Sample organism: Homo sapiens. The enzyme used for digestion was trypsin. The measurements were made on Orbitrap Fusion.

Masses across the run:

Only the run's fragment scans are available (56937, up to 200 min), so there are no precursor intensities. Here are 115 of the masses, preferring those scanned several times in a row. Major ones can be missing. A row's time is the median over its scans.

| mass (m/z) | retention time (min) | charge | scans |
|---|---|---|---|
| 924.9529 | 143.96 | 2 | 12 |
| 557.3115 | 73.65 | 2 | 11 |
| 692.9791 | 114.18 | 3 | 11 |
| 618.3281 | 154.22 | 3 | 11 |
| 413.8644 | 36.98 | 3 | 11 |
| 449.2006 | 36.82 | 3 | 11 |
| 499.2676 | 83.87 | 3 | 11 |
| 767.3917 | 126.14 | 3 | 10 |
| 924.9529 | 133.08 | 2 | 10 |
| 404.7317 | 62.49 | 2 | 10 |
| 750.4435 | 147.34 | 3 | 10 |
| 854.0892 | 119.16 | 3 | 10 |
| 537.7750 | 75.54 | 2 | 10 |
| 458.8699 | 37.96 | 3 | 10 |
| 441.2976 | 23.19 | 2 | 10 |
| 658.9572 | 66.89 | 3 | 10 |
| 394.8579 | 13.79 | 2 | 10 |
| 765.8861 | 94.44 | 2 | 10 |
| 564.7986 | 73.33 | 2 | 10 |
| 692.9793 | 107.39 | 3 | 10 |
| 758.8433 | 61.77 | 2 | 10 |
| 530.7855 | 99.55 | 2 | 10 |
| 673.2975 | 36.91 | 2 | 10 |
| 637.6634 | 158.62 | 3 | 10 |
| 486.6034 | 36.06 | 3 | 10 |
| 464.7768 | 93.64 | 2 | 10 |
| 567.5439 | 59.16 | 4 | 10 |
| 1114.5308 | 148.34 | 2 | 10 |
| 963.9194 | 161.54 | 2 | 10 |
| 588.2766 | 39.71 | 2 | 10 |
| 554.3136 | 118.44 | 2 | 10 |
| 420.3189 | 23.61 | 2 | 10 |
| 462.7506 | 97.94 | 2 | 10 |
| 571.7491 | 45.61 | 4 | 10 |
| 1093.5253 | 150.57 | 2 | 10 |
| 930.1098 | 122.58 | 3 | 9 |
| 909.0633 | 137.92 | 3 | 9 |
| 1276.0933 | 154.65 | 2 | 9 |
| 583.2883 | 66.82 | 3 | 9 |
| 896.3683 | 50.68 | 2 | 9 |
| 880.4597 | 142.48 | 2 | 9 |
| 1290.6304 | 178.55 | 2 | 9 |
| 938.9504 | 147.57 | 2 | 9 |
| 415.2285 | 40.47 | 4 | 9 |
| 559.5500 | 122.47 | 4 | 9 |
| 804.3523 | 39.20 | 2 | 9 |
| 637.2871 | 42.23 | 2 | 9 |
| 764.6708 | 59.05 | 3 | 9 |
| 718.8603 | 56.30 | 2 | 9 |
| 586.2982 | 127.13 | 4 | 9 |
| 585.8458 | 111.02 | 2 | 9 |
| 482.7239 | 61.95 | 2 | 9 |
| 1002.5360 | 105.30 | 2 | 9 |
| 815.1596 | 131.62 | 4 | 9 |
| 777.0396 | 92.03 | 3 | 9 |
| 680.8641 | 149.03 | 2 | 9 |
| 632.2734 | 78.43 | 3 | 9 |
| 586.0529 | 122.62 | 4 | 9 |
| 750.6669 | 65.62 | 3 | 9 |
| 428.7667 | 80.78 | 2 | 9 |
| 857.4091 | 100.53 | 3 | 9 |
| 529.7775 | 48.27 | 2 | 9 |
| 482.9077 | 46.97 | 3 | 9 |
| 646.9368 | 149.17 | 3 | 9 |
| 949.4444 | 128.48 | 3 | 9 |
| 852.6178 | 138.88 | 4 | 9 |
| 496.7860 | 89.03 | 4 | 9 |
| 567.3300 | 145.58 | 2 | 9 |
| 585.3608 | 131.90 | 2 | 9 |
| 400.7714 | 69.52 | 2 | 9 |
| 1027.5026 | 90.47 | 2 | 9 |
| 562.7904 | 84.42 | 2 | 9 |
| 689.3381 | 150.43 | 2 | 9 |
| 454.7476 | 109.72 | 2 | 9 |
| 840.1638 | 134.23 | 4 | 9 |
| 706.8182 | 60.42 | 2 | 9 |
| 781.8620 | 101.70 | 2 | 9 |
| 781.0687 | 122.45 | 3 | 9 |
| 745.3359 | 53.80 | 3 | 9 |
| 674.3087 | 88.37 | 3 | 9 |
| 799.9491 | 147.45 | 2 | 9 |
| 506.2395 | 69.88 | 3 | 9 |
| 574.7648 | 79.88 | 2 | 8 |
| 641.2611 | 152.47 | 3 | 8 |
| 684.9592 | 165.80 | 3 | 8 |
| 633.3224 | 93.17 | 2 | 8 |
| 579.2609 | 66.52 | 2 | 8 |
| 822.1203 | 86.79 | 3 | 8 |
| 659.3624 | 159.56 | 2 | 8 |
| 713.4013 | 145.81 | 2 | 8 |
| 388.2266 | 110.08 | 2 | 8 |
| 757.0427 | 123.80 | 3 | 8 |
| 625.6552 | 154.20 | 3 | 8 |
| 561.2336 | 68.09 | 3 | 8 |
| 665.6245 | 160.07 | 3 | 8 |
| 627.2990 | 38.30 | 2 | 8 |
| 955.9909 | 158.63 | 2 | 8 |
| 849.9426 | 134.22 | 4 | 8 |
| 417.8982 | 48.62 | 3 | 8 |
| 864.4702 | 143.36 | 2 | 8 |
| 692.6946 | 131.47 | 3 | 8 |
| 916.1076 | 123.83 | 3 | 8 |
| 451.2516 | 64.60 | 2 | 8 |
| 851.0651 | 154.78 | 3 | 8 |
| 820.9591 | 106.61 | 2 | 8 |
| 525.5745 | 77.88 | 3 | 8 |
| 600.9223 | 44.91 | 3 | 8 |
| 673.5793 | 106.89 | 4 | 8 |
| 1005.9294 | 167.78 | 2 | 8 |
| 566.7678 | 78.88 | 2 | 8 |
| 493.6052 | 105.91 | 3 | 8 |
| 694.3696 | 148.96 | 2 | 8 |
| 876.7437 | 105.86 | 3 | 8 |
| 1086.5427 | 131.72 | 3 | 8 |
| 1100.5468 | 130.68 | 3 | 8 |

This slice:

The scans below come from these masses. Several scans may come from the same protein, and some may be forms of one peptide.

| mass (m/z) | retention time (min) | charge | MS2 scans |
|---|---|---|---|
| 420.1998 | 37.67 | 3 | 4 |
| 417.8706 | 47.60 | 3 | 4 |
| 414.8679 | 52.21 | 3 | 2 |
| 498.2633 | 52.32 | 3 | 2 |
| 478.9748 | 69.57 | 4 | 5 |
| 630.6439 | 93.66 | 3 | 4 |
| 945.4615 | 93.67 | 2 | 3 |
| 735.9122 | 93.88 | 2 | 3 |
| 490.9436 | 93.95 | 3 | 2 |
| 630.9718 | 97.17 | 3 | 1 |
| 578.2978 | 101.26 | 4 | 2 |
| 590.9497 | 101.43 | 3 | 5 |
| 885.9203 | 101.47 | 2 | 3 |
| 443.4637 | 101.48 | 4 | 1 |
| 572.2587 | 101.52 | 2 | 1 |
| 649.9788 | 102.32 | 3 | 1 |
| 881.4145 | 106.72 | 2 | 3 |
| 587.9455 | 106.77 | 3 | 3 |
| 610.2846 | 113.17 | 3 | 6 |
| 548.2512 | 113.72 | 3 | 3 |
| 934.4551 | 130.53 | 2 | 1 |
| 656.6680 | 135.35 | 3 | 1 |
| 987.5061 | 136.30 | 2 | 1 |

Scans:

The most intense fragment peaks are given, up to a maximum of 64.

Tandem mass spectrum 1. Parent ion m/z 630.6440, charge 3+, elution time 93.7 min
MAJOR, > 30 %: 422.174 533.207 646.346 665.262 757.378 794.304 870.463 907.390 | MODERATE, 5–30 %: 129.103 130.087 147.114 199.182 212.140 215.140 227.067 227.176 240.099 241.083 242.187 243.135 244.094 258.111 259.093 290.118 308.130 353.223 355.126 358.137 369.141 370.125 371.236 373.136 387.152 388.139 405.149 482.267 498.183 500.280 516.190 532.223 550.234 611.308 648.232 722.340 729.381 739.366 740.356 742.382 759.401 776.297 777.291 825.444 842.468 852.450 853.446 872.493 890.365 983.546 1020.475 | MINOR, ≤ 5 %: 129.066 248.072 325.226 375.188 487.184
Top candidate: KLEEEQIILEDQNC(+58.01)K
Probability: 0.99
Interpreted peaks: y1-H2O 129.10, y1-NH3 130.09, y1 147.11, internal II-CO 199.18, internal LE-CO 215.14, internal II 227.18, internal EQ-H2O 240.10, internal EE-H2O 241.08, b2 242.19, internal LE 243.14, internal DQ 244.09, internal EQ 258.11, internal EE 259.09, y2-H2O 290.12, y2 308.13, b3-H2O 353.22, internal EDQ-H2O 355.13, internal DQN 358.14, internal EEQ-H2O 369.14, internal EEE-H2O 370.13, b3 371.24, internal EDQ 373.14, internal EEQ 387.15, internal EEE 388.14, y3-NH3 405.15, y3 422.17, b4-H2O 482.27, internal EDQN 487.18, b4 500.28, y4-H2O 532.22, y4-NH3 533.21, y4 550.23, b5-H2O 611.31, y5-NH3 648.23, y5 665.26, a6 729.38, b6-H2O 739.37, b6-NH3 740.36, b6 757.38, y6-H2O 776.30, y6 794.30, a7 842.47, b7-H2O 852.45, b7-H2O 13C 853.45, b7 870.46, y7-NH3 890.37, y7 907.39, b8 983.55, y8 1020.48

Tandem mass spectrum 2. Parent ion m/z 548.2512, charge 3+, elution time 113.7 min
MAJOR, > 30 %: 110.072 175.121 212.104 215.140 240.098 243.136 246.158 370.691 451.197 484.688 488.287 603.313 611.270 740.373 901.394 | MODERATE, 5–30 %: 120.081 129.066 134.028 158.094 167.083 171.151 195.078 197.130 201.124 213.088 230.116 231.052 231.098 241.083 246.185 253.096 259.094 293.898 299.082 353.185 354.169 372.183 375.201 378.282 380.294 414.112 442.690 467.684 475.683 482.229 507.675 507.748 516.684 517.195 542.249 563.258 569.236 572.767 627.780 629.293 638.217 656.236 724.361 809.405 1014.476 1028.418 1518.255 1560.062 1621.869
Top candidate: QELEEIC(+58.01)HDLEAR
Probability: 0.99
Interpreted peaks: imm H 110.07, y1-NH3 158.09, y1 175.12, internal EL-CO 215.14, a2 230.12, internal EE-CO 231.10, b2-H2O 240.10, b2-NH3 241.08, internal EL 243.14, y2 246.16, internal HD 253.10, internal EE 259.09, internal C(+58.01)H 299.08, b3-H2O 353.19, b3-NH3 354.17, y6++ 370.69, y3 375.20, internal C(+58.01)HD 414.11, y7-NH3++ 442.69, y7++ 451.20, b4-H2O 482.23, y4 488.29, precursor-H2O+++ 542.25, y9-H2O++ 563.26, b9-H2O++ 569.24, y5 603.31, b5-H2O 611.27, y10-H2O++ 627.78, b6-H2O 724.36, y6 740.37, y7 901.39, y8 1014.48

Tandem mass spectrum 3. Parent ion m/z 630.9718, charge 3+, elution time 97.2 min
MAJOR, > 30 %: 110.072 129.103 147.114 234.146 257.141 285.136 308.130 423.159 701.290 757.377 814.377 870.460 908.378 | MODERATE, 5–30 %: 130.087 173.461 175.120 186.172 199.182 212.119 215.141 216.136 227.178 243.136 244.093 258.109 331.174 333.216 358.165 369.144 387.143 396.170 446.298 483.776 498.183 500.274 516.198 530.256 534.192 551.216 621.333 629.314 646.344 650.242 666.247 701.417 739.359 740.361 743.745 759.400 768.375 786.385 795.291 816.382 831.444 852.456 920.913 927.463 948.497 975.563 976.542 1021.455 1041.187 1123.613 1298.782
Compared with scan 1, the neutral mass is about 0.98 Da heavier. Shared peaks include that scan's b4, b6, b7, y1 and y2. Shifted by that mass: that scan's y3 to 423.16, y4 to 551.22, y5 to 666.25, y6 to 795.29, y7 to 908.38.
Top candidate: KLEEEQIILEDQN(+0.98)C(+58.01)K
Probability: 0.99
Interpreted peaks: y1-H2O 129.10, y1-NH3 130.09, y1 147.11, y2 308.13, internal LED 358.17, y3 423.16, b4 500.27, internal EEEQ 516.20, y4-NH3 534.19, y4 551.22, b5 629.31, y5 666.25, b6-H2O 739.36, b6 757.38, y6 795.29, b7-H2O 852.46, b7 870.46, y7 908.38, y8 1021.46

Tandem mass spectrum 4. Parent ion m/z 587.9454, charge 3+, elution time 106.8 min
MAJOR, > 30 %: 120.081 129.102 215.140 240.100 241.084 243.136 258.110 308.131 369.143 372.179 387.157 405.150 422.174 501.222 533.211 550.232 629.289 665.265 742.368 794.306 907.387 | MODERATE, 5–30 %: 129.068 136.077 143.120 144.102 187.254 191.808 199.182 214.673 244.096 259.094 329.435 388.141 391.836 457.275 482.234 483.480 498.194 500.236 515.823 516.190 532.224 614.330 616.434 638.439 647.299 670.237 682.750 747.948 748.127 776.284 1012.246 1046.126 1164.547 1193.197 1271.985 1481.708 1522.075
Compared with scan 1, this peptide measures about 128.10 Da lighter. Shared peaks include scan 1's y2, y3, y4, y5, y6 and y7. Moved by the same mass: that scan's b3 to 243.14 (b2 here), b4 to 372.18 (b3 here), b6 to 629.29 (b5 here), b7 to 742.37 (b6 here).
Top candidate: LEEEQIILEDQNC(+58.01)K
Probability: 0.99
Interpreted peaks: y1-H2O 129.10, a2 215.14, internal EQ-H2O 240.10, internal EE-H2O 241.08, b2 243.14, internal DQ 244.10, internal EQ 258.11, internal EE 259.09, y2 308.13, internal EEQ-H2O 369.14, b3 372.18, internal EEQ 387.16, internal EEE 388.14, y3-NH3 405.15, y3 422.17, internal EEQI 500.24, b4 501.22, y4-H2O 532.22, y4-NH3 533.21, y4 550.23, b5 629.29, y5 665.27, b6 742.37, y6 794.31, y7 907.39

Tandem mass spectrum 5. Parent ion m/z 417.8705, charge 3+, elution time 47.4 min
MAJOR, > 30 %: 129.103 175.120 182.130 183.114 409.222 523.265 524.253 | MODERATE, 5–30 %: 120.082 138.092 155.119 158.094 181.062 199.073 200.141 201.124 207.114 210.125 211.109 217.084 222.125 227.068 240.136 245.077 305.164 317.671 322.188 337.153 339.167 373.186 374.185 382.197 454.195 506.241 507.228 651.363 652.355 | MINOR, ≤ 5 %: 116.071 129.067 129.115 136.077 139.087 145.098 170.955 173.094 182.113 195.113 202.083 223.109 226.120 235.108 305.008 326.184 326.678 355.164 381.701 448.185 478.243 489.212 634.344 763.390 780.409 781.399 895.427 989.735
Top candidate: QVEDEKNSFR
Probability: 0.99
Interpreted peaks: imm F 120.08, imm R 129.12, y1-NH3 158.09, y1 175.12, a2 200.14, b2-H2O 210.13, b2-NH3 211.11, y2-NH3 305.16, y5-NH3++ 317.67, y2 322.19, y5++ 326.18, b3-H2O 339.17, y6-H2O++ 381.70, y6-NH3++ 382.20, y3 409.22, b4-H2O 454.20, y4-NH3 506.24, y4 523.27, y5-NH3 634.34, y5 651.36, y6-NH3 763.39, y6 780.41, y7 895.43

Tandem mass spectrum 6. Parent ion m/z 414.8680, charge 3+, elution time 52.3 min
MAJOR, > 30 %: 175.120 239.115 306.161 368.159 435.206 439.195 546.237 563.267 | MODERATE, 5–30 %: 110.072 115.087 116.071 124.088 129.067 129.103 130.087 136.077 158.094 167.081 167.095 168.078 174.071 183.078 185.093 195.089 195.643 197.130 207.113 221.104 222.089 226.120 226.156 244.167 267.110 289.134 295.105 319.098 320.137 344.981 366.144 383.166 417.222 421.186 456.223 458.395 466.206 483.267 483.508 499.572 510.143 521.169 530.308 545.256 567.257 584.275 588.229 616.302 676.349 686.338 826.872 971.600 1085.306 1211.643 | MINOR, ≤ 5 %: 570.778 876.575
Top candidate: THEAQIQEMR
Probability: 0.99
Interpreted peaks: imm H 110.07, y1-NH3 158.09, y1 175.12, b2-H2O 221.10, b2 239.12, internal HE 267.11, y2-NH3 289.13, y2 306.16, b3 368.16, b4-H2O 421.19, y3 435.21, b4 439.20, internal HEAQ 466.21, y4-H2O 545.26, y4-NH3 546.24, y4 563.27, b5 567.26, y5 676.35

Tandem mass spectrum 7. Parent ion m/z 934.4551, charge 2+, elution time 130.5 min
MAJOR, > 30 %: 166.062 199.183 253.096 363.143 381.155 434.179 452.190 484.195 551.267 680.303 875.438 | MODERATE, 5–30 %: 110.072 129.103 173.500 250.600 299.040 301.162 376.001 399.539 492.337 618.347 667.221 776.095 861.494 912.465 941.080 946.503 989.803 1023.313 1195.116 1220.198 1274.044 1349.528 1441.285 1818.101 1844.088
Top candidate: (+27.99)-HSQAVEELAEQLEQTK
Probability: 0.90
Interpreted peaks: imm H 110.07, y1-H2O 129.10, b1 166.06, b2 253.10, b3-H2O 363.14, b3 381.16, b4-H2O 434.18, b4 452.19, b5 551.27, y5 618.35, b6 680.30, y7 875.44, y8 946.50

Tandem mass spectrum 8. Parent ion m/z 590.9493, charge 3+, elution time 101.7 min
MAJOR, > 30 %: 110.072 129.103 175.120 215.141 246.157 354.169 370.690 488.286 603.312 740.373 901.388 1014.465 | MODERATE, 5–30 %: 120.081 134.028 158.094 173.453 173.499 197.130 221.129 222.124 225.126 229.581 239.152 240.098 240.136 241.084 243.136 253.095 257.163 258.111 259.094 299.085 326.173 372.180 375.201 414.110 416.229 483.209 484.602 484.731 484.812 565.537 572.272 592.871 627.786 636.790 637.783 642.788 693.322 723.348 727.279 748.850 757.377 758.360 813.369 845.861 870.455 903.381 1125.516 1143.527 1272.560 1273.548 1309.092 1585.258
Compared with scan 2, the neutral mass is about 128.09 Da heavier. Shared peaks include scan 2's y2, y3, y4, y5, y6, y6++, y7 and y8.
Top candidate: KQELEEIC(+58.01)HDLEAR
Probability: 0.99
Interpreted peaks: imm H 110.07, b2-H2O++ 120.08, y1-NH3 158.09, y1 175.12, internal EL-CO 215.14, internal EL-H2O 225.13, b2-H2O 239.15, internal QE-H2O 240.10, b2-NH3 240.14, internal EE-H2O 241.08, internal EL 243.14, y2 246.16, internal HD 253.10, b2 257.16, internal QE 258.11, internal EE 259.09, internal C(+58.01)H 299.09, internal ELE-H2O 354.17, y6++ 370.69, internal ELE 372.18, y3 375.20, internal C(+58.01)HD 414.11, y4 488.29, y5 603.31, y10++ 636.79, y11++ 693.32, y6-NH3 723.35, y6 740.37, b6 757.38, y13-NH3++ 813.37, b7 870.46, y7 901.39, y8 1014.47, y9-H2O 1125.52, y10 1272.56

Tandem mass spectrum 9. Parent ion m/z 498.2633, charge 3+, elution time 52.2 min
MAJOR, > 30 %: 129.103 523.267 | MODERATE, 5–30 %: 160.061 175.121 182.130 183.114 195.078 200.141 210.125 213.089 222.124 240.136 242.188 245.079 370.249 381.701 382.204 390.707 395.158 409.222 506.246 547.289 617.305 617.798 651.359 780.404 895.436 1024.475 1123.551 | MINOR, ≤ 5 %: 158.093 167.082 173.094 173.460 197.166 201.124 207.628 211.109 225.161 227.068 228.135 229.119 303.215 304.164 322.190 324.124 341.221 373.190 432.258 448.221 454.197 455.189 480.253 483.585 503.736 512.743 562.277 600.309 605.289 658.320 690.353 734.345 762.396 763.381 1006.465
Against scan 5, the neutral mass is about 241.18 Da heavier. Recurring here: that scan's y1, y2, y3, y4, y5, y6 and y7.
Top candidate: LKQVEDEKNSFR
Probability: 0.99
Interpreted peaks: y1-NH3 158.09, y1 175.12, internal QV-CO 200.14, internal VE-CO 201.12, internal VE-H2O 211.11, b2-NH3 225.16, internal ED-H2O 227.07, internal QV 228.14, internal VE 229.12, b2 242.19, internal ED 245.08, y2 322.19, b3 370.25, y6-H2O++ 381.70, y6++ 390.71, y3 409.22, y7++ 448.22, y8-H2O++ 503.74, y4-NH3 506.25, y8++ 512.74, y4 523.27, y9++ 562.28, y10-H2O++ 617.31, y10-NH3++ 617.80, y5 651.36, y11++ 690.35, y6-H2O 762.40, y6-NH3 763.38, y6 780.40, y7 895.44, y8-H2O 1006.47, y8 1024.48, y9 1123.55

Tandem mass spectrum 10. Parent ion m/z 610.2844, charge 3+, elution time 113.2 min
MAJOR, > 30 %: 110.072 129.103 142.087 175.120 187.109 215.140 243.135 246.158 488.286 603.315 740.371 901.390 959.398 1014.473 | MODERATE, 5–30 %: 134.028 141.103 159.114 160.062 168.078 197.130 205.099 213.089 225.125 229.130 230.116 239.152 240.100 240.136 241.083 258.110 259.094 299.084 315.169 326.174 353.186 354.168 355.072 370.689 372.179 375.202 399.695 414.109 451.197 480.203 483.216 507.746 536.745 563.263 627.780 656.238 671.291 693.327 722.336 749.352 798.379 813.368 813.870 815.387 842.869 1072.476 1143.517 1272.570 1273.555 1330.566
Against scan 8, the neutral mass is about 58.01 Da heavier. The peaks in common include scan 8's y4, y5, y6, y6++, y7, y8, y10 and y11++. Moved by the same mass: scan 8's b2 to 315.17, b6 to 815.39.
Top candidate: K(+58.01)QELEEIC(+58.01)HDLEAR
Probability: 0.55
Interpreted peaks: imm H 110.07, a1 159.11, y1 175.12, internal EL-CO 215.14, internal EL-H2O 225.13, y2-NH3 229.13, internal QE-CO 230.12, internal QE-H2O 240.10, internal EE-H2O 241.08, internal EL 243.14, y2 246.16, internal QE 258.11, internal EE 259.09, internal C(+58.01)H 299.08, b2 315.17, internal ELE-H2O 354.17, y6++ 370.69, internal ELE 372.18, y3 375.20, internal C(+58.01)HD 414.11, y7++ 451.20, y4 488.29, y8++ 507.75, y9-H2O++ 563.26, y5 603.32, y10-H2O++ 627.78, b10++ 671.29, y11++ 693.33, y6 740.37, y13-NH3++ 813.37, y13-NH3++ 13C 813.87, b6 815.39, y7 901.39, y8 1014.47, y9 1143.52, y10 1272.57

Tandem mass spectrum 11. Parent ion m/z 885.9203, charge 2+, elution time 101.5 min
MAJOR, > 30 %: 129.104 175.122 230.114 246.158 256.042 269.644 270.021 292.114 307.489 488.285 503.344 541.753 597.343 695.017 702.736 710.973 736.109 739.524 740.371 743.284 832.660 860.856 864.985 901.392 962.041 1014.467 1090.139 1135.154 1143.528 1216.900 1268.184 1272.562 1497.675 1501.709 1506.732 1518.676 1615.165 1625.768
Same neutral mass as scan 8, in a different charge state and at about the same time. Recurring here: that scan's y1, y2, y4, y6, y7, y8 and y10.
Top candidate: KQELEEIC(+58.01)HDLEAR
Probability: 0.99
Interpreted peaks: y1 175.12, y2 246.16, y4 488.29, y6 740.37, y7 901.39, y8 1014.47, y9 1143.53, y10 1272.56, y12-NH3 1497.68

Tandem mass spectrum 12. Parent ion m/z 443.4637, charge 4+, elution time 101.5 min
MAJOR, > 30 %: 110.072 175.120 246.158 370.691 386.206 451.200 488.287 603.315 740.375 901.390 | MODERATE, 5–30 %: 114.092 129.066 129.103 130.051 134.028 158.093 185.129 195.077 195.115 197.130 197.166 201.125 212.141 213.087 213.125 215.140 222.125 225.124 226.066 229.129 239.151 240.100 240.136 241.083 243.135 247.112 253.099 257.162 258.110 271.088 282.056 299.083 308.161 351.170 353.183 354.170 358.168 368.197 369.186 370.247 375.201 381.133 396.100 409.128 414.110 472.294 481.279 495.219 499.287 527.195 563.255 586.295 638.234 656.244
Same neutral mass as scan 11, in a different charge state and at about the same time. Recurring here: that scan's y1, y2, y4, y6 and y7.
Top candidate: KQELEEIC(+58.01)HDLEAR
Probability: 0.99
Interpreted peaks: imm H 110.07, y1-NH3 158.09, y1 175.12, internal EL-CO 215.14, internal EL-H2O 225.12, y2-NH3 229.13, b2-H2O 239.15, internal QE-H2O 240.10, b2-NH3 240.14, internal EL 243.14, y2 246.16, b2 257.16, internal QE 258.11, internal C(+58.01)H-CO 271.09, internal C(+58.01)H 299.08, b3-H2O 368.20, y6++ 370.69, y3 375.20, b3 386.21, internal C(+58.01)HD 414.11, y7++ 451.20, b4-H2O 481.28, y4 488.29, b4 499.29, internal IC(+58.01)HD 527.20, y9-H2O++ 563.26, y5 603.32, y6 740.38, y7 901.39

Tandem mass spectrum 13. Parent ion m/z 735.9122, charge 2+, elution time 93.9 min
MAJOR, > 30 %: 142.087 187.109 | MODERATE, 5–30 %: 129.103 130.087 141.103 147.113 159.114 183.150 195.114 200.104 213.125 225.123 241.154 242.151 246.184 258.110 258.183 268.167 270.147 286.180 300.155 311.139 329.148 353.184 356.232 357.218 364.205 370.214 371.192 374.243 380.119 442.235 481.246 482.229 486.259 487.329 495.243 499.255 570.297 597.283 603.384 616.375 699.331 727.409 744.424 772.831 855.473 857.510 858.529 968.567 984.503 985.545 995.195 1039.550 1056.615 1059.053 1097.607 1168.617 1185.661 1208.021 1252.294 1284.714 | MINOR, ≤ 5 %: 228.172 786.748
Top candidate: K(+58.01)VEAQLQELQVK
Probability: 0.75
Interpreted peaks: y1-H2O 129.10, y1-NH3 130.09, y1 147.11, a1 159.11, y2-H2O 228.17, y2 246.18, a2 258.18, b2-H2O 268.17, b2 286.18, internal EAQ-H2O 311.14, internal EAQ 329.15, y3-H2O 356.23, y3-NH3 357.22, b6++ 364.21, internal QLQ 370.21, y3 374.24, internal EAQL 442.24, b4 486.26, y4 487.33, internal QLQE 499.26, b5-NH3 597.28, y5 616.38, b6 727.41, y6 744.42, b7 855.47, y7 857.51, y8-NH3 968.57, b8 984.50, y9 1056.62, b9 1097.61, y10-NH3 1168.62, y10 1185.66, y11 1284.71

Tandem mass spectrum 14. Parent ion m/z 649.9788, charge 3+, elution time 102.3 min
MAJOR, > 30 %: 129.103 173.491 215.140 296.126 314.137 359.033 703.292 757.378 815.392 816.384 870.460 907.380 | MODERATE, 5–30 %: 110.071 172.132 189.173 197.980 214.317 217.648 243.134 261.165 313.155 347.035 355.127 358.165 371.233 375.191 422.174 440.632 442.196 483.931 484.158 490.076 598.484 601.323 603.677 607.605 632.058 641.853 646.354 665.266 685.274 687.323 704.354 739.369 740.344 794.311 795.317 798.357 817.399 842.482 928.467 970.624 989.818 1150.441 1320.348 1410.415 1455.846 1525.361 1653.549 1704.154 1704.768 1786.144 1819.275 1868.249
Top candidate: none found

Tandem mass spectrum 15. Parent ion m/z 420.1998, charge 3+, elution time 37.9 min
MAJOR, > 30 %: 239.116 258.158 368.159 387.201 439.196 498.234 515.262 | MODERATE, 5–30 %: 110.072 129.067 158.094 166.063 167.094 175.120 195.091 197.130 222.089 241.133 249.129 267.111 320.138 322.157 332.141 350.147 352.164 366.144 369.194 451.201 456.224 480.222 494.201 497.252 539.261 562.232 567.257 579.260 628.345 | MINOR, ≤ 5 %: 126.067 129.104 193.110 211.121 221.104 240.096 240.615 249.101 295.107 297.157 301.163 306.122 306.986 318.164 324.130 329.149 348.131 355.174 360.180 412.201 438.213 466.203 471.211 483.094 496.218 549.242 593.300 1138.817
Relative to scan 6, the neutral mass is about 16.00 Da heavier. Recurring here: scan 6's b2, b3, b4, b5 and y1. Moved by the same mass: that scan's y2 to 322.16, y3 to 451.20, y4 to 579.26.
Top candidate: THEAQIQEM(+15.99)R
Probability: 0.99
Interpreted peaks: imm H 110.07, y1-NH3 158.09, y1 175.12, a2 211.12, b2-H2O 221.10, b2 239.12, internal HE-H2O 249.10, y2-CH4SO 258.16, internal HE 267.11, y2 322.16, internal EAQ 329.15, b3-H2O 350.15, b3 368.16, y3-CH4SO 387.20, b4 439.20, y3 451.20, y4-CH4SO 515.26, a5 539.26, b5-H2O 549.24, y4-NH3 562.23, b5 567.26, y4 579.26, y5-CH4SO 628.35

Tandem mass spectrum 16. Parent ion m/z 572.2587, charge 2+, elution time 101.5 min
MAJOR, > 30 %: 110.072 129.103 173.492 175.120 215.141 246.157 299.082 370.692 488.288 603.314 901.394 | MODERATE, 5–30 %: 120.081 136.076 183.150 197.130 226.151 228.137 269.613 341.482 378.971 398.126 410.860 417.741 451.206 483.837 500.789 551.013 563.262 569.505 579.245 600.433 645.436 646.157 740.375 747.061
Against scan 2, the neutral mass is about 499.23 Da lighter. Shared peaks include scan 2's y1, y2, y4, y5, y6, y6++, y7 and y7++.
Top candidate: EIC(+58.01)HDLEAR
Probability: 0.99
Interpreted peaks: imm H 110.07, y1 175.12, a2 215.14, y2 246.16, internal C(+58.01)H 299.08, y6++ 370.69, y7++ 451.21, y4 488.29, precursor-H2O++ 563.26, y5 603.31, y6 740.38, y7 901.39

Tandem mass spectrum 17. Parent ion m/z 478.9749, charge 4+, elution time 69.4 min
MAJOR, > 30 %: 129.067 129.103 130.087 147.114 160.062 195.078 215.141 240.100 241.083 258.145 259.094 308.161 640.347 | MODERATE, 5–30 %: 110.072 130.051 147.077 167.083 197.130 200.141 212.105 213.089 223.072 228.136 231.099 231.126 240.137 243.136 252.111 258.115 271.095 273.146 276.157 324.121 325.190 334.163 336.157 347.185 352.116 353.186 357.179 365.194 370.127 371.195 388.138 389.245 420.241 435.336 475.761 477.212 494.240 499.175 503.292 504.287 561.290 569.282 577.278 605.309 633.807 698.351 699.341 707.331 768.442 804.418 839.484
Top candidate: unknown

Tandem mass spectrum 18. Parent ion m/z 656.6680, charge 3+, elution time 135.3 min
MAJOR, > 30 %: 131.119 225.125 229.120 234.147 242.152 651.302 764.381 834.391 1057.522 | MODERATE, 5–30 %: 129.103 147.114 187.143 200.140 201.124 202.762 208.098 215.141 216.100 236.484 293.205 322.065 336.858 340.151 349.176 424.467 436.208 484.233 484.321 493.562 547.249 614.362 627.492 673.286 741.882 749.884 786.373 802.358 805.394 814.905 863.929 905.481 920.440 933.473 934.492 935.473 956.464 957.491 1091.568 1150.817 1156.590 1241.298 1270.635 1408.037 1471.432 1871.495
Top candidate: unknown

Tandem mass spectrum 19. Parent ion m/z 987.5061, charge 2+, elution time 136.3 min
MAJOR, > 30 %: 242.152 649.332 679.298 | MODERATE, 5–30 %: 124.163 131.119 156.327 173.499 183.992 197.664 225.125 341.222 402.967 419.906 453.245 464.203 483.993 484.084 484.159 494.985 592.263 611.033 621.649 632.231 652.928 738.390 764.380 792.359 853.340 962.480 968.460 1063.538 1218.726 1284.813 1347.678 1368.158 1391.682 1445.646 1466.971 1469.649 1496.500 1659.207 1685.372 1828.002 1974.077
Top candidate: LQVELDNVTGLLSQS(+27.99)DSK
Probability: 0.45
Other candidates: LQVELDNVTGLLSQSDS(+27.99)K [0.45]
Localization is not certain.
Interpreted peaks for the first candidate: b2-NH3 225.13, b2 242.15, b3 341.22, b4-NH3 453.25, y4 464.20, y5 592.26, y6 679.30, y9 962.48, y10 1063.54, y13 1391.68

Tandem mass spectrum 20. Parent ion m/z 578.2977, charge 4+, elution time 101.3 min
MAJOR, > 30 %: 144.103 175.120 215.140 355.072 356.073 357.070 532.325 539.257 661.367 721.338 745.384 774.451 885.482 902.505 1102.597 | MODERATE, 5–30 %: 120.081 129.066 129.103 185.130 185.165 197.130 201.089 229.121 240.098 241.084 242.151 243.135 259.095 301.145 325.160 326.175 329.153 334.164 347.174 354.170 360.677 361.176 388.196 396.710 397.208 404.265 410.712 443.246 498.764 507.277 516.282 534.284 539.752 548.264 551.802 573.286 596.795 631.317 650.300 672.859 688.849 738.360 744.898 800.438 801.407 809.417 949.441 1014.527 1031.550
Top candidate: QK(+58.01)HSQAVEELAEQLEQTKR
Probability: 0.70
Interpreted peaks: y1 175.12, internal LA 185.13, internal AE 201.09, internal EL-CO 215.14, internal VE 229.12, internal EE-H2O 241.08, internal QL 242.15, internal EL 243.14, internal EE 259.10, b5-H2O++ 325.16, b5++ 334.16, b6-H2O++ 360.68, b6-NH3++ 361.18, y3 404.27, y7-NH3++ 443.25, y8-H2O++ 507.28, y8++ 516.28, y4 532.33, b4 539.26, b9-NH3++ 539.75, b9++ 548.26, y9++ 551.80, b11-H2O++ 631.32, b5-NH3 650.30, y5 661.37, y11++ 672.86, b6-NH3 721.34, b6 738.36, y6 774.45, y7-NH3 885.48, y7 902.51, b8-NH3 949.44, y8-NH3 1014.53, y8 1031.55, y9 1102.60

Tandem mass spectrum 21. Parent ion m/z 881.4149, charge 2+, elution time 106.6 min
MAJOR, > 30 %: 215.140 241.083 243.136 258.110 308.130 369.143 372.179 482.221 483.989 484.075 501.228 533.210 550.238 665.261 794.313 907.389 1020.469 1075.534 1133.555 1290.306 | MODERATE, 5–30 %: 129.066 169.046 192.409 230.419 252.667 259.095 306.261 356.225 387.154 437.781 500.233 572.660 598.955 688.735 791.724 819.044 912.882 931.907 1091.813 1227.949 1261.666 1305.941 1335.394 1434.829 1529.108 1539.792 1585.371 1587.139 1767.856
The same neutral mass as scan 4, in a different charge state and at about the same time. Shared peaks include that scan's b2, b3, b4, y2, y4, y5, y6 and y7.
Top candidate: LEEEQIILEDQNC(+58.01)K
Probability: 0.99
Interpreted peaks: a2 215.14, b2 243.14, y2 308.13, internal EEQ-H2O 369.14, b3 372.18, internal EEQ 387.15, b4 501.23, y4-NH3 533.21, y4 550.24, y5 665.26, y6 794.31, y7 907.39, y8 1020.47, y9 1133.56

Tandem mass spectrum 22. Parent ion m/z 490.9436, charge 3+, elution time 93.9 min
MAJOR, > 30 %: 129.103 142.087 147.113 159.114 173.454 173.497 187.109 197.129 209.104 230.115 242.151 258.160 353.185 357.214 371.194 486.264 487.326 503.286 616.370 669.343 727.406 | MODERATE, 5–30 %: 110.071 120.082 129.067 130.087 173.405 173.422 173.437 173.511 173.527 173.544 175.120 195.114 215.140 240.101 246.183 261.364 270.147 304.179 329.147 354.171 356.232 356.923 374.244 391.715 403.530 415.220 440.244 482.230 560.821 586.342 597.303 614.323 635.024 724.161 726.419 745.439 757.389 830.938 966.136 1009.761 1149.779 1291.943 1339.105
Top candidate: K(+58.01)VEAQLQELQVK
Probability: 0.75
Interpreted peaks: y1-H2O 129.10, y1-NH3 130.09, y1 147.11, a1 159.11, y2 246.18, internal EAQ 329.15, internal LQE-H2O 353.19, y3-H2O 356.23, y3-NH3 357.21, internal LQE 371.19, y3 374.24, b3 415.22, b4 486.26, y4 487.33, b5 614.32, y5 616.37, y6-H2O 726.42, b6 727.41

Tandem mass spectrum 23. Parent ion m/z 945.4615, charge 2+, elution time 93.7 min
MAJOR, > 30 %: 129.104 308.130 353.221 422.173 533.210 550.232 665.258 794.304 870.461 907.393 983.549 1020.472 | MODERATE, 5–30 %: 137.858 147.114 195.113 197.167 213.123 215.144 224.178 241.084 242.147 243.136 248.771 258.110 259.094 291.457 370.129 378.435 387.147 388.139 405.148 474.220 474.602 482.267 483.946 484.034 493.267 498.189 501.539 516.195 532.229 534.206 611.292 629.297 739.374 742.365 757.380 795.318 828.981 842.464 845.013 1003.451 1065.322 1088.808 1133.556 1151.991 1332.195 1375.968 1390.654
The same neutral mass as scan 1, in a different charge state and at about the same time. The peaks in common include scan 1's y1, y2, y3, y4, y5, y6, y7 and y8.
Top candidate: KLEEEQIILEDQNC(+58.01)K
Probability: 0.99
Interpreted peaks: y1-H2O 129.10, y1 147.11, b2-H2O 224.18, internal EE-H2O 241.08, internal LE 243.14, internal EQ 258.11, internal EE 259.09, y2 308.13, b3-H2O 353.22, internal EEE-H2O 370.13, internal EEE 388.14, y3-NH3 405.15, y3 422.17, b4-H2O 482.27, internal EEEQ 516.20, y4-NH3 533.21, y4 550.23, y5 665.26, b6-H2O 739.37, b6 757.38, y6 794.30, a7 842.46, b7 870.46, y7 907.39, b8 983.55, y8-NH3 1003.45, y8 1020.47, y9 1133.56, y11 1390.65

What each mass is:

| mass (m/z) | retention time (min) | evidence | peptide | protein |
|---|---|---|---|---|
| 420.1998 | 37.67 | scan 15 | THEAQIQEM(+15.99)R | MYH9 |
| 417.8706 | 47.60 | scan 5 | QVEDEKNSFR | MYH9 |
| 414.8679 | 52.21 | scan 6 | THEAQIQEMR | MYH9 |
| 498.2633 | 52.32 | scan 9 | LKQVEDEKNSFR | MYH9 |
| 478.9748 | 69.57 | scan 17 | unknown | - |
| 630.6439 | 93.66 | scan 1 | KLEEEQIILEDQNC(+58.01)K | MYH9 |
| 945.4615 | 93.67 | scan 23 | KLEEEQIILEDQNC(+58.01)K | MYH9 |
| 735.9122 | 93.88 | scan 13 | K(+58.01)VEAQLQELQVK (uncertain) | MYH9, if the peptide is right |
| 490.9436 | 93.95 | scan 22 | K(+58.01)VEAQLQELQVK (uncertain) | MYH9, if the peptide is right |
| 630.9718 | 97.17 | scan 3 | KLEEEQIILEDQN(+0.98)C(+58.01)K | MYH9 |
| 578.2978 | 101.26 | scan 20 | QK(+58.01)HSQAVEELAEQLEQTKR (uncertain) | MYH9, if the peptide is right |
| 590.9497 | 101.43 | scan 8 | KQELEEIC(+58.01)HDLEAR | MYH9 |
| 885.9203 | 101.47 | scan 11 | KQELEEIC(+58.01)HDLEAR | MYH9 |
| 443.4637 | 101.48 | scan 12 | KQELEEIC(+58.01)HDLEAR | MYH9 |
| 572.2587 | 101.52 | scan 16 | EIC(+58.01)HDLEAR | MYH9 |
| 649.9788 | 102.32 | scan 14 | unknown | - |
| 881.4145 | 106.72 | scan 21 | LEEEQIILEDQNC(+58.01)K | MYH9 |
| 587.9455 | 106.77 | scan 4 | LEEEQIILEDQNC(+58.01)K | MYH9 |
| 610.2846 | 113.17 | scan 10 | K(+58.01)QELEEIC(+58.01)HDLEAR (uncertain) | MYH9, if the peptide is right |
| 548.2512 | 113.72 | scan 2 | QELEEIC(+58.01)HDLEAR | MYH9 |
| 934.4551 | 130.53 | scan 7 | (+27.99)-HSQAVEELAEQLEQTK | MYH9 |
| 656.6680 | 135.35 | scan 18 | unknown | - |
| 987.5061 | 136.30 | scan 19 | LQVELDNVTGLLSQS(+27.99)DSK (site uncertain) | MYH9 |

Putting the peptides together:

- Scans 1, 2, 3, 4, 5, 6, 7, 8, 9, 11, 12, 15, 16, 19, 21 and 23: 10 peptides of Myosin-9 (MYH9, P35579). These scans cover residues 910-923, 975-989, 1182-1191, 1194-1209, 1278-1295 and 1331-1342 of its 1960 residues. Scans 10, 13, 20 and 22 may belong here too.